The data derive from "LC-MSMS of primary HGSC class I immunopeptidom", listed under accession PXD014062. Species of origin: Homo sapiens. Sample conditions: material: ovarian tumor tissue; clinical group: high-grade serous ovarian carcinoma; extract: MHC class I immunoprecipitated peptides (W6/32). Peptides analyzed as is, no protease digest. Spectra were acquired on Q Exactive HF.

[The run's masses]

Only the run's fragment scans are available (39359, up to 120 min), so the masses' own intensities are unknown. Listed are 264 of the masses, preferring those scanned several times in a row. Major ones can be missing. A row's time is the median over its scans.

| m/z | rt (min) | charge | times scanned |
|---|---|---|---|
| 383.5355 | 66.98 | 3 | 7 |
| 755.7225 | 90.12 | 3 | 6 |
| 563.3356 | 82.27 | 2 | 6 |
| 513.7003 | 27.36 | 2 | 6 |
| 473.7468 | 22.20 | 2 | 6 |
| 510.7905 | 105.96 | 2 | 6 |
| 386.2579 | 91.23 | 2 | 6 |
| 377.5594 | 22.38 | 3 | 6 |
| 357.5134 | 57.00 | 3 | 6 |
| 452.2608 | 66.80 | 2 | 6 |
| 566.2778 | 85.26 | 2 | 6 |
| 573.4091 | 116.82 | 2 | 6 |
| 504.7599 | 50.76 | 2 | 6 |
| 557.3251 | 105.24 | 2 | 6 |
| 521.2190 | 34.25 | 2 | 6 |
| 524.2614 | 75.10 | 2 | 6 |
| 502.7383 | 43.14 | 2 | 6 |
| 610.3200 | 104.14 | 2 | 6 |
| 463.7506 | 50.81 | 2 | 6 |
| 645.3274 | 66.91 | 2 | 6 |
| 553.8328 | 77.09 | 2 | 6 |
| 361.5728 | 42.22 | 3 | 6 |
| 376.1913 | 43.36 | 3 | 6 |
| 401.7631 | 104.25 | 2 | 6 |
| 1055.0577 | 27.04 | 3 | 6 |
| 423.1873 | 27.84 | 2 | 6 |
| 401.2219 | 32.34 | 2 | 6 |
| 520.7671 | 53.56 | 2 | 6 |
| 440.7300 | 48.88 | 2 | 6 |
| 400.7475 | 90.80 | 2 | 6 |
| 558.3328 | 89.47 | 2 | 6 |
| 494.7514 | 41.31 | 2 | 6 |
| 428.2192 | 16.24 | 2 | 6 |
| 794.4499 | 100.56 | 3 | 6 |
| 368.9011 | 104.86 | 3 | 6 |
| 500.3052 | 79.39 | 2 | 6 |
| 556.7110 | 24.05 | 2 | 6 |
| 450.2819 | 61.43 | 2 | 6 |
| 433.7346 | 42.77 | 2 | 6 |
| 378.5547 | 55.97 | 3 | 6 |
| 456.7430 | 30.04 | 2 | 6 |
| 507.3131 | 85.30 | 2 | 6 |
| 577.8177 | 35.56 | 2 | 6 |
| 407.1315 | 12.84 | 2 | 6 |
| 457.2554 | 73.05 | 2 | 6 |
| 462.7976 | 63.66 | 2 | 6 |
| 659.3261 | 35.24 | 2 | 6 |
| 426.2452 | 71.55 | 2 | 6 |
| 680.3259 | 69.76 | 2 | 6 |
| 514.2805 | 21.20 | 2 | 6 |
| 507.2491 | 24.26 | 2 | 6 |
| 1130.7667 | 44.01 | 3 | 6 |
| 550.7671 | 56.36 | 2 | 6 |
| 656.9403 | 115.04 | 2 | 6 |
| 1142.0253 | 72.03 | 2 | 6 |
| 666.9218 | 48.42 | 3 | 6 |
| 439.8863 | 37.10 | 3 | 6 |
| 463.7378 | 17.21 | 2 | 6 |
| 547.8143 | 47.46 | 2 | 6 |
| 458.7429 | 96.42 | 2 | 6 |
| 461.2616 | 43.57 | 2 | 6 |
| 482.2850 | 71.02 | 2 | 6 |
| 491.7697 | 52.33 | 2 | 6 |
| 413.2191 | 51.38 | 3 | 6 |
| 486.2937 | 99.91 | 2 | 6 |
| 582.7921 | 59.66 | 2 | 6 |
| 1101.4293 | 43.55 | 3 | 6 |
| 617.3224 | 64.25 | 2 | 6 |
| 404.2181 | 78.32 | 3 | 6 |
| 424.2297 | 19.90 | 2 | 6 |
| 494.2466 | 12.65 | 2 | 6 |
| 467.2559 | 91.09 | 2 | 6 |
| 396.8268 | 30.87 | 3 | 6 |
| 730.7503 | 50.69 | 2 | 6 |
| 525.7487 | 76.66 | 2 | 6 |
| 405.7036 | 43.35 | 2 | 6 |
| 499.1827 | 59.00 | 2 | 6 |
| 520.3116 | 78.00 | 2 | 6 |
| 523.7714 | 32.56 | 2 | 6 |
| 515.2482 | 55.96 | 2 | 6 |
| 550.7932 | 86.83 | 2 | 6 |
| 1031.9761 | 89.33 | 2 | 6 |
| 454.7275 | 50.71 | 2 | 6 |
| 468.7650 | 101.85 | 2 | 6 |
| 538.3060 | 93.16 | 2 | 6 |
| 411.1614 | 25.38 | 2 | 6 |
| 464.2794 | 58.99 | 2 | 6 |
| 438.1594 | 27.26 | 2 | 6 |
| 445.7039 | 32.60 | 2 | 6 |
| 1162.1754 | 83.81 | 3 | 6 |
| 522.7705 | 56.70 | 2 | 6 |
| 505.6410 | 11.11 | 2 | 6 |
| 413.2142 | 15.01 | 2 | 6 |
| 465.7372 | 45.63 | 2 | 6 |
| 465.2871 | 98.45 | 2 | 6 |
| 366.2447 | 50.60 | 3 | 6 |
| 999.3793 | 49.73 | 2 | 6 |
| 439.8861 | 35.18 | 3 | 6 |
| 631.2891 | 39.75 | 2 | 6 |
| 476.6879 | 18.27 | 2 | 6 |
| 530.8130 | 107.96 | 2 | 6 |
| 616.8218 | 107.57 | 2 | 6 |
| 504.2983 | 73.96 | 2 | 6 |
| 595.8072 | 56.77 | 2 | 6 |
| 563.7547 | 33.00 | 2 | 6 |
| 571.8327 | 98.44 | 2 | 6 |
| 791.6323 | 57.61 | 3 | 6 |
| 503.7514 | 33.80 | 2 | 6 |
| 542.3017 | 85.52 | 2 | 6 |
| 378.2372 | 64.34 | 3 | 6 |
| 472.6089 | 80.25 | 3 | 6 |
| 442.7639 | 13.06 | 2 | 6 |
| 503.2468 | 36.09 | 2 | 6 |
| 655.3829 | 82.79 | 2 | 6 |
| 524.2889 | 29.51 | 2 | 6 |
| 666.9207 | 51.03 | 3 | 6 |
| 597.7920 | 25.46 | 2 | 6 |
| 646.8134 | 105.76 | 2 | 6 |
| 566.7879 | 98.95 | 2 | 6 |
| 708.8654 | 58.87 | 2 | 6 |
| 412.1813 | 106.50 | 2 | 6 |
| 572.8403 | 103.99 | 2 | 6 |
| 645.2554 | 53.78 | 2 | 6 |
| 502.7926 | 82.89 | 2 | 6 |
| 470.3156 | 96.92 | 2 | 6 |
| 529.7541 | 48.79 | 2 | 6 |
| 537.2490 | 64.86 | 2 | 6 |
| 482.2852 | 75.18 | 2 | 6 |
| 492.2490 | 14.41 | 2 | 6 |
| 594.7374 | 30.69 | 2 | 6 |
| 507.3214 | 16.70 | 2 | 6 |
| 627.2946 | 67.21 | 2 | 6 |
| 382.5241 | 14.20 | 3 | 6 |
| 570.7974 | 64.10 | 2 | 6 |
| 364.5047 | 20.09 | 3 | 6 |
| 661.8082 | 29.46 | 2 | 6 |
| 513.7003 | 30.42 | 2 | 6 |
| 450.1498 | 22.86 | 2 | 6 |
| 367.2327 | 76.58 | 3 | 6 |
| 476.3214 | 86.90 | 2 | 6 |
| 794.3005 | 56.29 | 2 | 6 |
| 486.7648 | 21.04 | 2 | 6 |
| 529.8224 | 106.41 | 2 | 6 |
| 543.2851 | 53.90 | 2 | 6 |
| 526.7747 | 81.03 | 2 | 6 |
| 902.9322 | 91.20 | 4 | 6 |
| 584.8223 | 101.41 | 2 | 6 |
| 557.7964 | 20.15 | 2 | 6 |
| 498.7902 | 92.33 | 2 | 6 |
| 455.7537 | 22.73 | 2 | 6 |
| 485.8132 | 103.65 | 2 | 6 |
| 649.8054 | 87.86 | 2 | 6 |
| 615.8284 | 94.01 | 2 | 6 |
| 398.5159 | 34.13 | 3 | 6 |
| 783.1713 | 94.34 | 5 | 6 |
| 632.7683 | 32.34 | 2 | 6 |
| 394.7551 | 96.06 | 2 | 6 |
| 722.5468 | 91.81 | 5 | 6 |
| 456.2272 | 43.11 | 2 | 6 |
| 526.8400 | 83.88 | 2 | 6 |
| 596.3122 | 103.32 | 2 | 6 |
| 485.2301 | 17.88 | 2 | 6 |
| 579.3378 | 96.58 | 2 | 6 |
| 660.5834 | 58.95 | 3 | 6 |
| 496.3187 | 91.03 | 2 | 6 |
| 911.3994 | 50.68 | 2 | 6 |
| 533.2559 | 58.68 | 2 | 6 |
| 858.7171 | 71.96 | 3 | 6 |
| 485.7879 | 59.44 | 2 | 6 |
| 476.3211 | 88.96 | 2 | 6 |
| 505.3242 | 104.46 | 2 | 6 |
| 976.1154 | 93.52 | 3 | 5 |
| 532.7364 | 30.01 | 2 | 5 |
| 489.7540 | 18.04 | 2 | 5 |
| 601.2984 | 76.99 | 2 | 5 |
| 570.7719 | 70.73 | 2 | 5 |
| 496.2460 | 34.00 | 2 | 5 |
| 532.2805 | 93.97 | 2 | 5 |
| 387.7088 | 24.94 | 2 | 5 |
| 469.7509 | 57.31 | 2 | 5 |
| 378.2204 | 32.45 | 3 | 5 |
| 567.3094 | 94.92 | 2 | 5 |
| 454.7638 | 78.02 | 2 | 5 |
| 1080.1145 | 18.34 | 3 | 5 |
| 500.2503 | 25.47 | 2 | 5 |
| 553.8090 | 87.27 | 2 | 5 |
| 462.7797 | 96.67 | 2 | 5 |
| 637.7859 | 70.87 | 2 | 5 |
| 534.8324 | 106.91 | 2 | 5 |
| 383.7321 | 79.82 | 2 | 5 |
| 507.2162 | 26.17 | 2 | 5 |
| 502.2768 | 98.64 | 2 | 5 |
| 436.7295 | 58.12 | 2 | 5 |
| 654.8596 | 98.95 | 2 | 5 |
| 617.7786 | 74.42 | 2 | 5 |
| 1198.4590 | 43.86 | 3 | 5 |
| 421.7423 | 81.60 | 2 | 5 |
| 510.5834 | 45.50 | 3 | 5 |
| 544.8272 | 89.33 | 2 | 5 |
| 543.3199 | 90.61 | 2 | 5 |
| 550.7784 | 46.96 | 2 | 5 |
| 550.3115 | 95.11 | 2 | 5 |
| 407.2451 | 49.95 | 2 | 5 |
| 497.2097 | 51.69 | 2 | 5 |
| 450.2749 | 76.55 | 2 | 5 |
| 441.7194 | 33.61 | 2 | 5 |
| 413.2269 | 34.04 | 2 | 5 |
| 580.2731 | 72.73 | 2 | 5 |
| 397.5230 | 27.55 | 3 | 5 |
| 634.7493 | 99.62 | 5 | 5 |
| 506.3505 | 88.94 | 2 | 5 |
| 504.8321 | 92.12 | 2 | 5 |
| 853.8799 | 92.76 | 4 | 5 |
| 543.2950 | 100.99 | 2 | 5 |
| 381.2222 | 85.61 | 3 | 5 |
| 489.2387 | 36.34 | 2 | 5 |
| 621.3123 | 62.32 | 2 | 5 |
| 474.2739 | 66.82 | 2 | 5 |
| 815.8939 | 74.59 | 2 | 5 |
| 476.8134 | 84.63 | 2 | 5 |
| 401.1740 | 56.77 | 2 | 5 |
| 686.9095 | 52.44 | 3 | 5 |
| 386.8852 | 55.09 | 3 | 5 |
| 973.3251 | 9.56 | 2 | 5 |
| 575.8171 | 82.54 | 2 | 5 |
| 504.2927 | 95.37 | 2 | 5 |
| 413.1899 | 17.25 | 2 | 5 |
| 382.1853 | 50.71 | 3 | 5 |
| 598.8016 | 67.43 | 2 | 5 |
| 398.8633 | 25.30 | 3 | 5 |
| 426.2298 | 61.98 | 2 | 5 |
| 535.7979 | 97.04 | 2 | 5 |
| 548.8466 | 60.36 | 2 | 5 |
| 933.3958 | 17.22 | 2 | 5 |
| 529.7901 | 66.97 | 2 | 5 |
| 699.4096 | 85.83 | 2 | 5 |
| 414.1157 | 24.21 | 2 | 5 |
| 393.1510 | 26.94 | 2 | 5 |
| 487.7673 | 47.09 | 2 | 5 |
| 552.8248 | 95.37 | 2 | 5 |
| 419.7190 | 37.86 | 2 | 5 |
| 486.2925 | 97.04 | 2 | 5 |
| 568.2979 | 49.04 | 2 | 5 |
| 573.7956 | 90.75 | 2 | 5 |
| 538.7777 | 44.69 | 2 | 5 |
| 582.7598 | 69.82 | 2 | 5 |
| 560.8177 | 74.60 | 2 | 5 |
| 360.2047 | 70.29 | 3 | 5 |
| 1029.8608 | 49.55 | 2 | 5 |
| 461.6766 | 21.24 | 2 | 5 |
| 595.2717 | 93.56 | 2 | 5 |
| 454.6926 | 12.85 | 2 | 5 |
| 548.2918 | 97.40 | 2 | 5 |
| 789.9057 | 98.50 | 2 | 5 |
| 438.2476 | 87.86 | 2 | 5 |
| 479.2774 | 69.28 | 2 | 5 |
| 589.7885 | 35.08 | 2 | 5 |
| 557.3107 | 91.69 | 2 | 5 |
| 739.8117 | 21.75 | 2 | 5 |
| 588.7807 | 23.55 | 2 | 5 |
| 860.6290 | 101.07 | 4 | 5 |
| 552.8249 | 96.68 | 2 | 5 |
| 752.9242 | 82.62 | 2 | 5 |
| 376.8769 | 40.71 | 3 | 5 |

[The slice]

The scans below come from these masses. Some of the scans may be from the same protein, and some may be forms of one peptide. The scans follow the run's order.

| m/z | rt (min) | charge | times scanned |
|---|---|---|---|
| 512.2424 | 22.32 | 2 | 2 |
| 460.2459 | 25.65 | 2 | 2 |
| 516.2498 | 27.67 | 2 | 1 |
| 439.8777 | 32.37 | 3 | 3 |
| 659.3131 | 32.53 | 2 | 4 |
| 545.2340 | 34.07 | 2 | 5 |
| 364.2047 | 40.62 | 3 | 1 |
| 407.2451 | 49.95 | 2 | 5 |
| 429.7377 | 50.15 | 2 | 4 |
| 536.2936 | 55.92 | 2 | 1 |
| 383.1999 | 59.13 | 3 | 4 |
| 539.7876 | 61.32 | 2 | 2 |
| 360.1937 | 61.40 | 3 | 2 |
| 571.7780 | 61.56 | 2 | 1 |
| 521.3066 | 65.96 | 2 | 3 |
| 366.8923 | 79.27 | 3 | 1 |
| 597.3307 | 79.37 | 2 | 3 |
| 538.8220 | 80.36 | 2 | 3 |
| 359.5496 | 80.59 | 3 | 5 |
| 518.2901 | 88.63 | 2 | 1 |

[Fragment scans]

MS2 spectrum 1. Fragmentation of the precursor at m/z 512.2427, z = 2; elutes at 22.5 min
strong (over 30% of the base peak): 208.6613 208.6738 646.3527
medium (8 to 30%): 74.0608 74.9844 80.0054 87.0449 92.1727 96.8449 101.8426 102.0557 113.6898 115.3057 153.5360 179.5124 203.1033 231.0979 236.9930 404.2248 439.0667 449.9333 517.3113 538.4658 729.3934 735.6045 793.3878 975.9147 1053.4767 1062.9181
Ranking:
- TEM[Oxidation]EISRAA [0.99]
Peak labels: a1 = 74.0608, immonium E = 102.0557, a2 = 203.1033, b2 = 231.0979, y4 = 404.2248, y5 = 517.3113, y6 = 646.3527, y7-CH4SO = 729.3934, y7 = 793.3878

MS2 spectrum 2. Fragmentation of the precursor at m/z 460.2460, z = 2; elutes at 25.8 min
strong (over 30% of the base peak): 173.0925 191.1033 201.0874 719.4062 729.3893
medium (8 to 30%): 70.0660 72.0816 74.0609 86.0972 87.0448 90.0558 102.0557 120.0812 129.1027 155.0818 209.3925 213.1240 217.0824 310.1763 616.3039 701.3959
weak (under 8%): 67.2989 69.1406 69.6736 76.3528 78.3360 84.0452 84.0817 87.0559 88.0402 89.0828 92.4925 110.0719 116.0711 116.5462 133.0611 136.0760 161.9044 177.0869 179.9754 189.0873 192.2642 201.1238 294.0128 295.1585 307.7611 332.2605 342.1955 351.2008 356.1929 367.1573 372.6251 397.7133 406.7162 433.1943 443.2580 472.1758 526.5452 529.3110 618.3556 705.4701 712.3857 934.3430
Ranking:
- AETSRALTA [0.99]
Peak labels: immonium T = 74.0609, immonium E-H2O = 84.0452, immonium L/I = 86.0972, y1 = 90.0558, immonium E = 102.0557, a2 = 173.0925, int TS = 189.0873, y2 = 191.1033, b2 = 201.0874, y7-H2O++ = 351.2008, b7-H2O++ = 356.1929, b8-H2O++ = 406.7162, b6 = 616.3039, y6 = 618.3556, y7-H2O = 701.3959, y7 = 719.4062, b7 = 729.3893

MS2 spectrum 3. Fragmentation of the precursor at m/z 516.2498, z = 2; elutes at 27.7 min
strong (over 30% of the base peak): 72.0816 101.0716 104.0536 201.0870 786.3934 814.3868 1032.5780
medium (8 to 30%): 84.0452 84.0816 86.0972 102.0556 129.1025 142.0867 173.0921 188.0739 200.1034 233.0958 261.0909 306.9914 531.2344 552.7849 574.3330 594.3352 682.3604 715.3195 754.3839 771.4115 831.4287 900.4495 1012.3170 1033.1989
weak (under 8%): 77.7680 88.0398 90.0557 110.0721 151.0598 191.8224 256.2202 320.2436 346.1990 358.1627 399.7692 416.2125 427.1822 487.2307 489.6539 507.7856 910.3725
Ranking:
- MENRPSVQA [0.99]
Peak labels: immonium V = 72.0816, immonium E-H2O = 84.0452, y1 = 90.0557, immonium Q = 101.0716, immonium E = 102.0556, immonium M = 104.0536, y2-H2O = 200.1034, y2-NH3 = 201.0870, a2 = 233.0958, b2 = 261.0909, b6++ = 358.1627, b4 = 531.2344, b6 = 715.3195, y7-NH3 = 754.3839, y7 = 771.4115, a7 = 786.3934, b7 = 814.3868, y8 = 900.4495

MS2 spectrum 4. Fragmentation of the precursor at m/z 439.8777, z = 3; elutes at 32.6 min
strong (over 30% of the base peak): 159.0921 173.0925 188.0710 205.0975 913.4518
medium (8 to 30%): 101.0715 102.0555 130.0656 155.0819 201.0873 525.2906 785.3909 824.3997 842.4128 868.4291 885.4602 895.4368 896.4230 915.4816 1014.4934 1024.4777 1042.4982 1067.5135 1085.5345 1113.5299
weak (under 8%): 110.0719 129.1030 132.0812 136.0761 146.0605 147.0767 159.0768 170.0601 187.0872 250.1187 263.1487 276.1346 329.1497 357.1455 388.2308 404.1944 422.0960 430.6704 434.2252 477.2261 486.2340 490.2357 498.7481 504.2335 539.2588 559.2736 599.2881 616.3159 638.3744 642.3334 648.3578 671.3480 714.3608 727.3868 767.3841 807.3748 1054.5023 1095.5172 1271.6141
Ranking:
- AEQNRKDAEAW [0.99]
Peak labels: immonium Q = 101.0715, immonium E = 102.0555, immonium W = 159.0921, a2 = 173.0925, y1-H2O = 187.0872, b2 = 201.0873, y1 = 205.0975, y2 = 276.1346, b3 = 329.1497, y8-H2O++ = 486.2340, y9++ = 559.2736, b5 = 599.2881, b6 = 727.3868, b7-H2O = 824.3997, b7 = 842.4128, a8 = 885.4602, b8-H2O = 895.4368, b8-NH3 = 896.4230, b8 = 913.4518, a9 = 1014.4934, b9-H2O = 1024.4777, b9 = 1042.4982, a10 = 1085.5345, b10-H2O = 1095.5172, b10 = 1113.5299

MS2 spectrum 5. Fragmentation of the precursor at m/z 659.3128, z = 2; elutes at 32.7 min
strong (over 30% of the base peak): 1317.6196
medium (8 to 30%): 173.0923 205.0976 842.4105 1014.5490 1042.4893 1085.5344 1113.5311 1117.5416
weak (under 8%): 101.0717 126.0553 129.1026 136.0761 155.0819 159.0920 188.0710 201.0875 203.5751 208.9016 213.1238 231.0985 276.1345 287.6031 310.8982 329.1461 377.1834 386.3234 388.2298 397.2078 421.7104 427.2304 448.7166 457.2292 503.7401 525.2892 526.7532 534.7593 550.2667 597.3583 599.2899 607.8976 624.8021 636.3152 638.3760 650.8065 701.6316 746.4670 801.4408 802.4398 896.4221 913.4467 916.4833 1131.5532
The same neutral mass as scan 4, in a different charge state and at about the same time. The peaks in common include scan 4's b3, b5, b7, b8, b9, b10, y1 and y2.
Ranking:
- AEQNRKDAEAW [0.99]
Peak labels: immonium Q = 101.0717, immonium W = 159.0920, a2 = 173.0923, b2 = 201.0875, y1 = 205.0976, y2 = 276.1345, b3 = 329.1461, b7++ = 421.7104, b8-NH3++ = 448.7166, b8++ = 457.2292, y9-H2O++ = 550.2667, b5 = 599.2899, p-NH3++ = 650.8065, b7 = 842.4105, b8-NH3 = 896.4221, b8 = 913.4467, b9 = 1042.4893, a10 = 1085.5344, b10 = 1113.5311, y9 = 1117.5416, p = 1317.6196

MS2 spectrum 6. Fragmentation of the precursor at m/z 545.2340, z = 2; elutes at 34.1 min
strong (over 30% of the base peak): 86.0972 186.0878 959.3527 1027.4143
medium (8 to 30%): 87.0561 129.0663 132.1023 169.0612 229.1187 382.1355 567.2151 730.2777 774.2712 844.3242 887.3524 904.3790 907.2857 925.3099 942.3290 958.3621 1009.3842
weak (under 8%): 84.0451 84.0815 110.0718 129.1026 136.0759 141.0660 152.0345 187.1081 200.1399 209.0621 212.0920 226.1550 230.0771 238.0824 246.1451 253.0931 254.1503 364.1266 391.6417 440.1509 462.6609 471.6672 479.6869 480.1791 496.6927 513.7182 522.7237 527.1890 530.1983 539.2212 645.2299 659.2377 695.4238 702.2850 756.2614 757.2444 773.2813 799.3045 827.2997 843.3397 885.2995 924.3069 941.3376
Ranking:
- GQEDHYNNL [0.99]
Peak labels: immonium E-H2O = 84.0451, immonium L/I = 86.0972, immonium N = 87.0561, immonium H = 110.0718, y1 = 132.1023, immonium Y = 136.0759, b2-NH3 = 169.0612, b2 = 186.0878, y2-NH3 = 229.1187, y2 = 246.1451, int DH = 253.0931, int EDH-H2O = 364.1266, int EDH = 382.1355, b8++ = 479.6869, int DHYN = 530.1983, a5 = 539.2212, b5 = 567.2151, a6 = 702.2850, b6 = 730.2777, b7-NH3 = 827.2997, b7 = 844.3242, y7-NH3 = 887.3524, y7 = 904.3790, b8-NH3 = 941.3376, b8 = 958.3621

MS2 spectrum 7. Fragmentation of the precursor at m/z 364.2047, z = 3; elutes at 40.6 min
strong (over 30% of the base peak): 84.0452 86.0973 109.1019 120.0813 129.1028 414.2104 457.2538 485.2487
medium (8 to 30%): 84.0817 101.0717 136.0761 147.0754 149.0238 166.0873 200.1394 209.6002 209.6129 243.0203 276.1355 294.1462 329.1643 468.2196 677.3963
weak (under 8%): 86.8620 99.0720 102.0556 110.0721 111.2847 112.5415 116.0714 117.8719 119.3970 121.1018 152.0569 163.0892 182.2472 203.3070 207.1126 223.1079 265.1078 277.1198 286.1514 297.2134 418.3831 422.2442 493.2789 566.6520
Ranking:
- REQALAKQF [0.99]
Peak labels: immonium E-H2O = 84.0452, immonium K-NH3 = 84.0817, immonium L/I = 86.0973, immonium Q = 101.0717, immonium E = 102.0556, immonium F = 120.0813, y1 = 166.0873, int AK = 200.1394, y2-H2O = 276.1355, y2-NH3 = 277.1198, b2 = 286.1514, y2 = 294.1462, b3 = 414.2104, y3 = 422.2442, a4 = 457.2538, b4-NH3 = 468.2196, b4 = 485.2487, y4 = 493.2789, y6 = 677.3963

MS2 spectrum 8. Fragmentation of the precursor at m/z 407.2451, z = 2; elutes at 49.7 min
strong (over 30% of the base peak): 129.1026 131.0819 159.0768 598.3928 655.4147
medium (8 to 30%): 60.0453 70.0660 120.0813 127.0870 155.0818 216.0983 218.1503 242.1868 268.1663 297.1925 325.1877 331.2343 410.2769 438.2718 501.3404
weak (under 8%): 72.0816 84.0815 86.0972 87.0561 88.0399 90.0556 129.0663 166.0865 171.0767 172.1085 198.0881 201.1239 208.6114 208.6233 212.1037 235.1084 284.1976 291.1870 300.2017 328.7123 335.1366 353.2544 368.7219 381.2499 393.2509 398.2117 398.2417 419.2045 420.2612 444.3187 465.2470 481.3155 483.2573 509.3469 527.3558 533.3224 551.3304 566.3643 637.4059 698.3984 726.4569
Ranking:
- SAGPGLLKA [0.99]
Peak labels: a1 = 60.0453, immonium P = 70.0660, immonium K-NH3 = 84.0815, immonium L/I = 86.0972, y1 = 90.0556, int GP-CO = 127.0870, int AG = 129.0663, a2 = 131.0819, int GP = 155.0818, b2 = 159.0768, b3-H2O = 198.0881, y2-NH3 = 201.1239, int GPG = 212.1037, b3 = 216.0983, y2 = 218.1503, int LK = 242.1868, int PGL = 268.1663, int GLL = 284.1976, y6-NH3++ = 291.1870, int GPGL = 325.1877, y3 = 331.2343, int PGLL = 381.2499, p-H2O++ = 398.2417, y4 = 444.3187, b6-H2O = 465.2470, b6 = 483.2573, y5 = 501.3404, int PGLLK = 509.3469, y6 = 598.3928, y7 = 655.4147, y8 = 726.4569

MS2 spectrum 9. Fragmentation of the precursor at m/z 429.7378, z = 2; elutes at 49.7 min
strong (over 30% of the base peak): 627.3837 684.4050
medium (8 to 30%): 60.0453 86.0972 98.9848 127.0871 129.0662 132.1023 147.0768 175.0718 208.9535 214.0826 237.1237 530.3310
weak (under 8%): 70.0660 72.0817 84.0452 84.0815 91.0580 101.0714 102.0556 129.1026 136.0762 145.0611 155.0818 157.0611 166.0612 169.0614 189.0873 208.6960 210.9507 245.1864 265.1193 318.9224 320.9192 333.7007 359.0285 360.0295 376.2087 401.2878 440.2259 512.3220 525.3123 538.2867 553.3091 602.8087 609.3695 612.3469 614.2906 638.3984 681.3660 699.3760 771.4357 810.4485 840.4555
Ranking:
- SSGPERIL [0.99]
Peak labels: a1 = 60.0453, immonium P = 70.0660, immonium E-H2O = 84.0452, immonium L/I = 86.0972, immonium E = 102.0556, int GP-CO = 127.0871, y1 = 132.1023, int SG = 145.0611, a2 = 147.0768, int GP = 155.0818, b2-H2O = 157.0611, b2 = 175.0718, b3-H2O = 214.0826, y2 = 245.1864, y6-H2O++ = 333.7007, y3 = 401.2878, int GPER = 440.2259, y4-H2O = 512.3220, y4 = 530.3310, y5-H2O = 609.3695, b6 = 614.2906, y5 = 627.3837, y6 = 684.4050, y7 = 771.4357

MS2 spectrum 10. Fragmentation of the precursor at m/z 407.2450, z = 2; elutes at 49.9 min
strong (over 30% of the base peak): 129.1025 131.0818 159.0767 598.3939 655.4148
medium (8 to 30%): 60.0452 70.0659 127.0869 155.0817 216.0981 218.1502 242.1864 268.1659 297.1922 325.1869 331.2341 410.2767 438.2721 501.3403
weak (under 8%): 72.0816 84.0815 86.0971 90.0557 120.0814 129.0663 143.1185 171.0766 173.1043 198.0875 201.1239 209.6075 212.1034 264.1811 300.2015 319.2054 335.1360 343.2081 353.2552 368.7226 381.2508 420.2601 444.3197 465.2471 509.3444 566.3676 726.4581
Same precursor as scan 8 and at about the same time. Shared peaks include scan 8's y1, y2, y3, y4, y5, y6, y7 and y8.
Ranking:
- SAGPGLLKA [0.99]
Peak labels: a1 = 60.0452, immonium P = 70.0659, immonium K-NH3 = 84.0815, immonium L/I = 86.0971, y1 = 90.0557, int GP-CO = 127.0869, int AG = 129.0663, a2 = 131.0818, int GP = 155.0817, b2 = 159.0767, b3-H2O = 198.0875, y2-NH3 = 201.1239, int GPG = 212.1034, b3 = 216.0981, y2 = 218.1502, int LK = 242.1864, int PGL = 268.1659, int GPGL = 325.1869, y3 = 331.2341, int PGLL = 381.2508, y4 = 444.3197, b6-H2O = 465.2471, y5 = 501.3403, int PGLLK = 509.3444, y6 = 598.3939, y7 = 655.4148, y8 = 726.4581

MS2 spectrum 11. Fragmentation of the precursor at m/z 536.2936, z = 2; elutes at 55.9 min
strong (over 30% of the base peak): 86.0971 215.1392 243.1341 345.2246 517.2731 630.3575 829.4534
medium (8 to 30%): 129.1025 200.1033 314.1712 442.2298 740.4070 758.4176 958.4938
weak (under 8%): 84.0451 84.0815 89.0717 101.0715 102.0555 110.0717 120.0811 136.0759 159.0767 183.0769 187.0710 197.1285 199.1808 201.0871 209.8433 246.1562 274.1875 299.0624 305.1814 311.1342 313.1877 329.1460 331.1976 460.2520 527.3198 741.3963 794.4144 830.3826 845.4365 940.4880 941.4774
Ranking:
- IEAQLGDVRA [0.99]
Peak labels: immonium E-H2O = 84.0451, immonium L/I = 86.0971, immonium Q = 101.0715, immonium E = 102.0555, int EA-H2O = 183.0769, int AQ = 200.1033, int EA = 201.0871, a2 = 215.1392, b2 = 243.1341, y2 = 246.1562, int EAQ-H2O = 311.1342, int AQL = 313.1877, b3 = 314.1712, int EAQ = 329.1460, y3 = 345.2246, b4 = 442.2298, y4 = 460.2520, y5 = 517.2731, y6 = 630.3575, y7-H2O = 740.4070, y7-NH3 = 741.3963, y7 = 758.4176, y8 = 829.4534, y9-H2O = 940.4880, y9-NH3 = 941.4774, y9 = 958.4938

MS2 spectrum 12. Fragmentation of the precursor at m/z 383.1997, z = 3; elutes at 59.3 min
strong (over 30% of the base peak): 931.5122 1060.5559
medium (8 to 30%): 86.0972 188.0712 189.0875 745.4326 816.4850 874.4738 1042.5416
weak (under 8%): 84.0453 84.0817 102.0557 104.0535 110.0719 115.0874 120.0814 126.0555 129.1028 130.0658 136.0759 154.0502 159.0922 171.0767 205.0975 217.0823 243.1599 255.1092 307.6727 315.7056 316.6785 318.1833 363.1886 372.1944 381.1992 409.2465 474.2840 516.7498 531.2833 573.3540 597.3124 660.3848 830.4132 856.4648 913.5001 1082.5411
Ranking:
- SEDRSVRIW [0.99]
Peak labels: immonium E-H2O = 84.0453, immonium L/I = 86.0972, immonium E = 102.0557, immonium W = 159.0922, a2 = 189.0875, y1 = 205.0975, b2 = 217.0823, y2 = 318.1833, y3 = 474.2840, y4 = 573.3540, y5 = 660.3848, y6 = 816.4850, b7 = 830.4132, y7-H2O = 913.5001, y7 = 931.5122, y8-H2O = 1042.5416, y8 = 1060.5559

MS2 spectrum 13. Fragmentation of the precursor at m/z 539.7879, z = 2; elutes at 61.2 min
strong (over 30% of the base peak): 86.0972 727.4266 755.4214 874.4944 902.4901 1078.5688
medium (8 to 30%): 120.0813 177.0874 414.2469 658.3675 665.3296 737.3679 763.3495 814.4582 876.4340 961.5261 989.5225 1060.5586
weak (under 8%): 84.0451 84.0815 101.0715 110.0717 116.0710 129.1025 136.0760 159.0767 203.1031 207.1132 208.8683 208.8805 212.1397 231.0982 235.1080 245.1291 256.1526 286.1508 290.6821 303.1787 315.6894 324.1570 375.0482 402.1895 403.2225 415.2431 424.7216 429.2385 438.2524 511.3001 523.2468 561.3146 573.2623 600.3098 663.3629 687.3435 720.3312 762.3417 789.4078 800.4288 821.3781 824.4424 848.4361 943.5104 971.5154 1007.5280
Ranking:
- REKPPFFSA [0.99]
Peak labels: immonium E-H2O = 84.0451, immonium K-NH3 = 84.0815, immonium F = 120.0813, y2-H2O = 159.0767, y2 = 177.0874, b4++ = 256.1526, b2 = 286.1508, y3 = 324.1570, b3 = 414.2469, b4 = 511.3001, y6 = 665.3296, a6 = 727.4266, b6 = 755.4214, a7 = 874.4944, b7 = 902.4901, a8 = 961.5261, b8-H2O = 971.5154, b8 = 989.5225, p = 1078.5688

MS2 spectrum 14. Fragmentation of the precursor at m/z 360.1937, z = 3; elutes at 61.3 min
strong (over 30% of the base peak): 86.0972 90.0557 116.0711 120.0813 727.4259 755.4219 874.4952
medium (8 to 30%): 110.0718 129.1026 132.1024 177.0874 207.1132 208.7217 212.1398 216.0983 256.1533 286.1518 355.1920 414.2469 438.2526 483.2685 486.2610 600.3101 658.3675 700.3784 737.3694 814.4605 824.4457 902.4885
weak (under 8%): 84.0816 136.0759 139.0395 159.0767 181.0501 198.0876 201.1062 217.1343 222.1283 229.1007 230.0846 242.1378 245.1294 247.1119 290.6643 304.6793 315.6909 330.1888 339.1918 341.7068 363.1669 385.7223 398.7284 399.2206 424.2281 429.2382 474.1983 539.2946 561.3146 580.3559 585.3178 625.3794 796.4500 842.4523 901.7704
The same neutral mass as scan 13, in a different charge state and at about the same time. Recurring here: scan 13's b2, b3, b4++, b6, b7 and y2.
Ranking:
- REKPPFFSA [0.99]
Peak labels: immonium K-NH3 = 84.0816, y1 = 90.0557, immonium F = 120.0813, y2-H2O = 159.0767, y2 = 177.0874, b4++ = 256.1533, b2 = 286.1518, b5++ = 304.6793, b3 = 414.2469, b8-H2O++ = 486.2610, a6 = 727.4259, b6 = 755.4219, a7 = 874.4952, b7 = 902.4885

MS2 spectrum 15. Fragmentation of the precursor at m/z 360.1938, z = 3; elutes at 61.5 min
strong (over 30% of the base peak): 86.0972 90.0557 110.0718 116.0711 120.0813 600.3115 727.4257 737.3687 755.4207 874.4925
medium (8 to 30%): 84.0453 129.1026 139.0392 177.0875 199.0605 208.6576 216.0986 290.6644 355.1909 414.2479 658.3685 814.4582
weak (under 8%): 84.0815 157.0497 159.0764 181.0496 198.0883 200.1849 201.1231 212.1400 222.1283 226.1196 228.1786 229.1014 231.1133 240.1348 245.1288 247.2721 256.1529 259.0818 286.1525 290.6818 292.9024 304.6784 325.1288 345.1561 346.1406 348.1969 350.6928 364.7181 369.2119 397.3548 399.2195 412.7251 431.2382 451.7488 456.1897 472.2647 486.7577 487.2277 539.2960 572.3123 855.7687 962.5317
Same precursor as scan 14 and at about the same time. The peaks in common include scan 14's b2, b3, b4++, b5++, b6, y1 and y2.
Ranking:
- REKPPFFSA [0.99]
Peak labels: immonium E-H2O = 84.0453, immonium K-NH3 = 84.0815, y1 = 90.0557, immonium F = 120.0813, y2-H2O = 159.0764, y2 = 177.0875, b4++ = 256.1529, b2 = 286.1525, b5++ = 304.6784, b6-H2O++ = 369.2119, b3 = 414.2479, b7++ = 451.7488, b8-NH3++ = 486.7577, a6 = 727.4257, b6 = 755.4207

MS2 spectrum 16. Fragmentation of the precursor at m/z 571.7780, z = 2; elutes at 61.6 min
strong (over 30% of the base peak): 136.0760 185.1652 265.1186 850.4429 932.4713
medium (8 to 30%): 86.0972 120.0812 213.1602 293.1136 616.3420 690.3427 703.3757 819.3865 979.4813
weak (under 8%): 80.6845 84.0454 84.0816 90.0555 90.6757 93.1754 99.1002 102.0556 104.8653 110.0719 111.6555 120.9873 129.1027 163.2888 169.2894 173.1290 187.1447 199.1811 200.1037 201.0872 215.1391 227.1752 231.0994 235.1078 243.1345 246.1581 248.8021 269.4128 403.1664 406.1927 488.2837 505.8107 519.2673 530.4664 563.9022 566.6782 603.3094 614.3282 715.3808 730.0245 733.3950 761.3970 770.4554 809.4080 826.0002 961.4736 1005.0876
Ranking:
- YEFSQRLEA [0.99]
Peak labels: immonium E-H2O = 84.0454, immonium L/I = 86.0972, y1 = 90.0555, immonium E = 102.0556, immonium F = 120.0812, immonium Y = 136.0760, y2-H2O = 201.0872, int LE-CO = 215.1391, int FS = 235.1078, int LE = 243.1345, a2 = 265.1186, b2 = 293.1136, b6++ = 406.1927, y4 = 488.2837, int FSQR = 519.2673, y5 = 616.3420, y6 = 703.3757, y7 = 850.4429, y8-H2O = 961.4736, y8 = 979.4813

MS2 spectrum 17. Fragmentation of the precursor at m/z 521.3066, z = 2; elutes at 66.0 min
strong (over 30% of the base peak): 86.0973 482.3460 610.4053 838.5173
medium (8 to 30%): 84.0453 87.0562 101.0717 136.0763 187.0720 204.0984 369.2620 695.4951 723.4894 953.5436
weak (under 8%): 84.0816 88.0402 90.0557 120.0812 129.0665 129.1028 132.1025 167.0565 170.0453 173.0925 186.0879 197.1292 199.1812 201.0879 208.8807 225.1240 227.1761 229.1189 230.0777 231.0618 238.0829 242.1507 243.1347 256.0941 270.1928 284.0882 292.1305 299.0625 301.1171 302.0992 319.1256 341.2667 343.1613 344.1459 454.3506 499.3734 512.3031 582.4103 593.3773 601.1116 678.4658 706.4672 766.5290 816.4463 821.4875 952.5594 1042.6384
Ranking:
- RIVLQIDNA [0.95]
Peak labels: immonium Q-NH3 = 84.0453, immonium L/I = 86.0973, immonium N = 87.0562, immonium D = 88.0402, y1 = 90.0557, immonium Q = 101.0717, y2-H2O = 186.0879, y2-NH3 = 187.0720, y2 = 204.0984, int ID = 229.1189, int DN = 230.0777, int LQ = 242.1507, b2 = 270.1928, y3-H2O = 301.1171, y3-NH3 = 302.0992, y3 = 319.1256, a3 = 341.2667, int IDN = 343.1613, b3 = 369.2620, a4 = 454.3506, b4 = 482.3460, p-H2O++ = 512.3031, a5 = 582.4103, b5-NH3 = 593.3773, b5 = 610.4053, a6 = 695.4951, b6-NH3 = 706.4672, b6 = 723.4894, b7-NH3 = 821.4875, b7 = 838.5173, b8 = 952.5594

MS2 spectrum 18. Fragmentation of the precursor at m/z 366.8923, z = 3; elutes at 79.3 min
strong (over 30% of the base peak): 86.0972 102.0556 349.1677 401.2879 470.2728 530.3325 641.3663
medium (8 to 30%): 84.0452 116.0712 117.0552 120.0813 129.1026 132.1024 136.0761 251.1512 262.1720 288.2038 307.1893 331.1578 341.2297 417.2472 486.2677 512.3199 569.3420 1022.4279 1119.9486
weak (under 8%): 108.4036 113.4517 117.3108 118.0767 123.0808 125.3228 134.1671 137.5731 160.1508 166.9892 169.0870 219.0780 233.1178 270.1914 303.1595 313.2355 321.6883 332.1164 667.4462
Ranking:
- RLAEVELRL [0.99]
Peak labels: immonium E-H2O = 84.0452, immonium L/I = 86.0972, immonium E = 102.0556, y1 = 132.1024, b2 = 270.1914, y2 = 288.2038, a3 = 313.2355, b3 = 341.2297, y3 = 401.2879, b4 = 470.2728, y4-H2O = 512.3199, y4 = 530.3325, b5 = 569.3420

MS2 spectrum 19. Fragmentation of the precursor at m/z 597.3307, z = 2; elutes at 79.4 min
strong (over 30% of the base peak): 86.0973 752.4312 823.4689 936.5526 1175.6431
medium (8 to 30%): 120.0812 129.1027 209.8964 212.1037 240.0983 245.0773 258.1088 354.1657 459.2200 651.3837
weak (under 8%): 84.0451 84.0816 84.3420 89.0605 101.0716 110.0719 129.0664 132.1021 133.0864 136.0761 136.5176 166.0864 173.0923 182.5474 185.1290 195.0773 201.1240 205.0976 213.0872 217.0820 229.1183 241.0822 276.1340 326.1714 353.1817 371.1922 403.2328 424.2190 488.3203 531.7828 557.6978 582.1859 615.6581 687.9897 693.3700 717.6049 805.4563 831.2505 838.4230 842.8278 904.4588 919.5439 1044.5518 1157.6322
Ranking:
- QEIATYRSLL [0.99]
Peak labels: immonium E-H2O = 84.0451, immonium L/I = 86.0973, a1 = 101.0716, y1 = 132.1021, immonium Y = 136.0761, int AT = 173.0923, int IA = 185.1290, int SL = 201.1240, b2-H2O = 240.0983, b2-NH3 = 241.0822, b2 = 258.1088, b3-H2O = 353.1817, b3-NH3 = 354.1657, b3 = 371.1922, y7-H2O++ = 403.2328, b4-H2O = 424.2190, y4 = 488.3203, b9++ = 531.7828, y5 = 651.3837, y6 = 752.4312, y7-H2O = 805.4563, y7 = 823.4689, y8 = 936.5526, b9-H2O = 1044.5518

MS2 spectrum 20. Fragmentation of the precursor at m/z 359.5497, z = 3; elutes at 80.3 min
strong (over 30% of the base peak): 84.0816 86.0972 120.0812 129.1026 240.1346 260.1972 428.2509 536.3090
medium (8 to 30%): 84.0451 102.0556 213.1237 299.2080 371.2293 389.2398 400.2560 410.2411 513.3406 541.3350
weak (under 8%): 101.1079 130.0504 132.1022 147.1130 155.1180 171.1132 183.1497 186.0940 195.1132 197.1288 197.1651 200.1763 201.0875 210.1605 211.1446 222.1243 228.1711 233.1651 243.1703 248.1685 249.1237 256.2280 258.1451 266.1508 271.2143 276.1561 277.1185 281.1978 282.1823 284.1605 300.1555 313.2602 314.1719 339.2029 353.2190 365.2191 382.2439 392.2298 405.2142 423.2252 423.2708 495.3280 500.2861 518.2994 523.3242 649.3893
Ranking:
- KVAELFEKL [0.99]
Peak labels: immonium E-H2O = 84.0451, immonium K-NH3 = 84.0816, immonium L/I = 86.0972, a1 = 101.1079, immonium E = 102.0556, immonium F = 120.0812, y1 = 132.1022, int VA = 171.1132, a2 = 200.1763, int AE = 201.0875, b2-H2O = 210.1605, b2-NH3 = 211.1446, b2 = 228.1711, int EK-H2O = 240.1346, y2-NH3 = 243.1703, int FE-CO = 249.1237, int EK = 258.1451, y2 = 260.1972, a3 = 271.2143, int FE = 277.1185, b3-H2O = 281.1978, b3-NH3 = 282.1823, b3 = 299.2080, int VAE = 300.1555, int AEL = 314.1719, y3-H2O = 371.2293, y3 = 389.2398, a4 = 400.2560, int FEK = 405.2142, b4-H2O = 410.2411, b4 = 428.2509, a5 = 513.3406, y4-H2O = 518.2994, b5-H2O = 523.3242, y4 = 536.3090, b5 = 541.3350, y5 = 649.3893

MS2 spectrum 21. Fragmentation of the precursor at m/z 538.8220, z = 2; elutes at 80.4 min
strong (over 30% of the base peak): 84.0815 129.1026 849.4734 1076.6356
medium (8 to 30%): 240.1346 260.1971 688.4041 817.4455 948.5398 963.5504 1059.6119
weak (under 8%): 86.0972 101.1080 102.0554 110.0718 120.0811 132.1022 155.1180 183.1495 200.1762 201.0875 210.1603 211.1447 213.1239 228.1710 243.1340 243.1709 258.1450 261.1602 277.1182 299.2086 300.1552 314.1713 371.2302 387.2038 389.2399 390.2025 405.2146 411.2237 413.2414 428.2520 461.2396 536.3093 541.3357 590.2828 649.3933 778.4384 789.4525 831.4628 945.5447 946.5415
The same neutral mass as scan 20, in a different charge state and at about the same time. Shared peaks include that scan's b3, b4, b5, y1, y2, y3, y4 and y5.
Ranking:
- KVAELFEKL [0.99]
Peak labels: immonium K-NH3 = 84.0815, immonium L/I = 86.0972, a1 = 101.1080, immonium E = 102.0554, immonium F = 120.0811, y1 = 132.1022, a2 = 200.1762, b2-H2O = 210.1603, b2-NH3 = 211.1447, b2 = 228.1710, y2-NH3 = 243.1709, y2 = 260.1971, b3 = 299.2086, int VAE = 300.1552, int AEL = 314.1713, y3-H2O = 371.2302, int FEK-H2O = 387.2038, y3 = 389.2399, int ELF = 390.2025, int FEK = 405.2146, b4-NH3 = 411.2237, int VAEL = 413.2414, b4 = 428.2520, int AELF = 461.2396, y4 = 536.3093, b5 = 541.3357, y5 = 649.3933, b6 = 688.4041, y6 = 778.4384, a7 = 789.4525, b7 = 817.4455, y7-H2O = 831.4628, y7 = 849.4734, b8 = 945.5447, y8 = 948.5398, p = 1076.6356

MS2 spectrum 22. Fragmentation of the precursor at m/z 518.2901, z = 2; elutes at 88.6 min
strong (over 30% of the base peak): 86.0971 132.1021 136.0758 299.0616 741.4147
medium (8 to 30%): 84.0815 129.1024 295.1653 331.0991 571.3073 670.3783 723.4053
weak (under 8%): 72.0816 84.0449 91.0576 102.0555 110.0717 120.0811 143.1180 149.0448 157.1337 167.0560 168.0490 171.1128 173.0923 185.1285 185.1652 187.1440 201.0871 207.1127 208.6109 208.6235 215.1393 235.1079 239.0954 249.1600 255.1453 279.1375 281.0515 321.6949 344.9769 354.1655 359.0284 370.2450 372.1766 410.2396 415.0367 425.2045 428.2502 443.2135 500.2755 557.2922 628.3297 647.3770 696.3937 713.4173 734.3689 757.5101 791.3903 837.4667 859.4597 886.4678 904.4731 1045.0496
Ranking:
- GLKEELAYL [0.99]
Peak labels: immonium E-H2O = 84.0449, immonium K-NH3 = 84.0815, immonium L/I = 86.0971, immonium E = 102.0555, y1 = 132.1021, immonium Y = 136.0758, a2 = 143.1180, int LA-CO = 157.1337, b2 = 171.1128, int LA = 185.1285, int AY-CO = 207.1127, int AY = 235.1079, y2 = 295.1653, int EEL-H2O = 354.1655, int EEL = 372.1766, b4-H2O = 410.2396, b4 = 428.2502, int EELA = 443.2135, int LKEE = 500.2755, b5 = 557.2922, b6 = 670.3783, a7 = 713.4173, b7-H2O = 723.4053, b7 = 741.4147, b8-H2O = 886.4678, b8 = 904.4731

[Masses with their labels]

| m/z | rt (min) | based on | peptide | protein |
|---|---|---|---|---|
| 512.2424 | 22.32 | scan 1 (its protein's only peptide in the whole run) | TEM[Oxidation]EISRAA | HYPK (rests on one peptide) |
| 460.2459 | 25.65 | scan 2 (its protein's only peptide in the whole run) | AETSRALTA | DZIP3 (rests on one peptide) |
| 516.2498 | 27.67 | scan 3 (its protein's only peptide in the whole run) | MENRPSVQA | CHTOP (rests on one peptide) |
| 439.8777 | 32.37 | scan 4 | AEQNRKDAEAW | KRT19 (or a close relative) |
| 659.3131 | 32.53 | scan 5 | AEQNRKDAEAW | KRT19 (or a close relative) |
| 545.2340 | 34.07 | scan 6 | GQEDHYNNL | KRT19 (or a close relative) |
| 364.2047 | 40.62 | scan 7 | REQALAKQF | CYRIB |
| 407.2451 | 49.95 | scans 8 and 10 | SAGPGLLKA | KRT7 (or a close relative) |
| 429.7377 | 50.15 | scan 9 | SSGPERIL | HNRNPK |
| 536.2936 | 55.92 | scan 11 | IEAQLGDVRA | KRT19 (or a close relative) |
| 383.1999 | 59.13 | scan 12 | SEDRSVRIW | WDR6 |
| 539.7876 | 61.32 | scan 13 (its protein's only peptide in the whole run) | REKPPFFSA | ABCC3 (rests on one peptide) |
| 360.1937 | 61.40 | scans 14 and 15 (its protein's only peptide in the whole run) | REKPPFFSA | ABCC3 (rests on one peptide) |
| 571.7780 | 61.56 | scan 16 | YEFSQRLEA | CYRIB |
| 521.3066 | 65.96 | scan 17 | RIVLQIDNA | KRT19 (or a close relative) |
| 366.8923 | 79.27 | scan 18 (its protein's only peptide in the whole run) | RLAEVELRL | KIFC3 (rests on one peptide) |
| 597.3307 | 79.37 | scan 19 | QEIATYRSLL | KRT19 (or a close relative) |
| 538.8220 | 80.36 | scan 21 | KVAELFEKL | SNX5 |
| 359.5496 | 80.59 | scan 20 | KVAELFEKL | SNX5 |
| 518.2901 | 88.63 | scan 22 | GLKEELAYL | KRT19 (or a close relative) |

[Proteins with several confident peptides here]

- Scans 4, 5, 6, 11, 17, 19 and 22: 6 peptides of Keratin, type I cytoskeletal 19 (KRT19, P08727). These scans cover residues 150-158, 206-214, 260-270, 345-354, 375-384 and 386-394 of its 400 residues. 4 of the peptides could also come from a close relative.
- Scans 7 and 16: 2 peptides of CYFIP-related Rac1 interactor B (CYRIB, Q9NUQ9). These scans cover residues 94-102 and 124-132 of its 324 residues.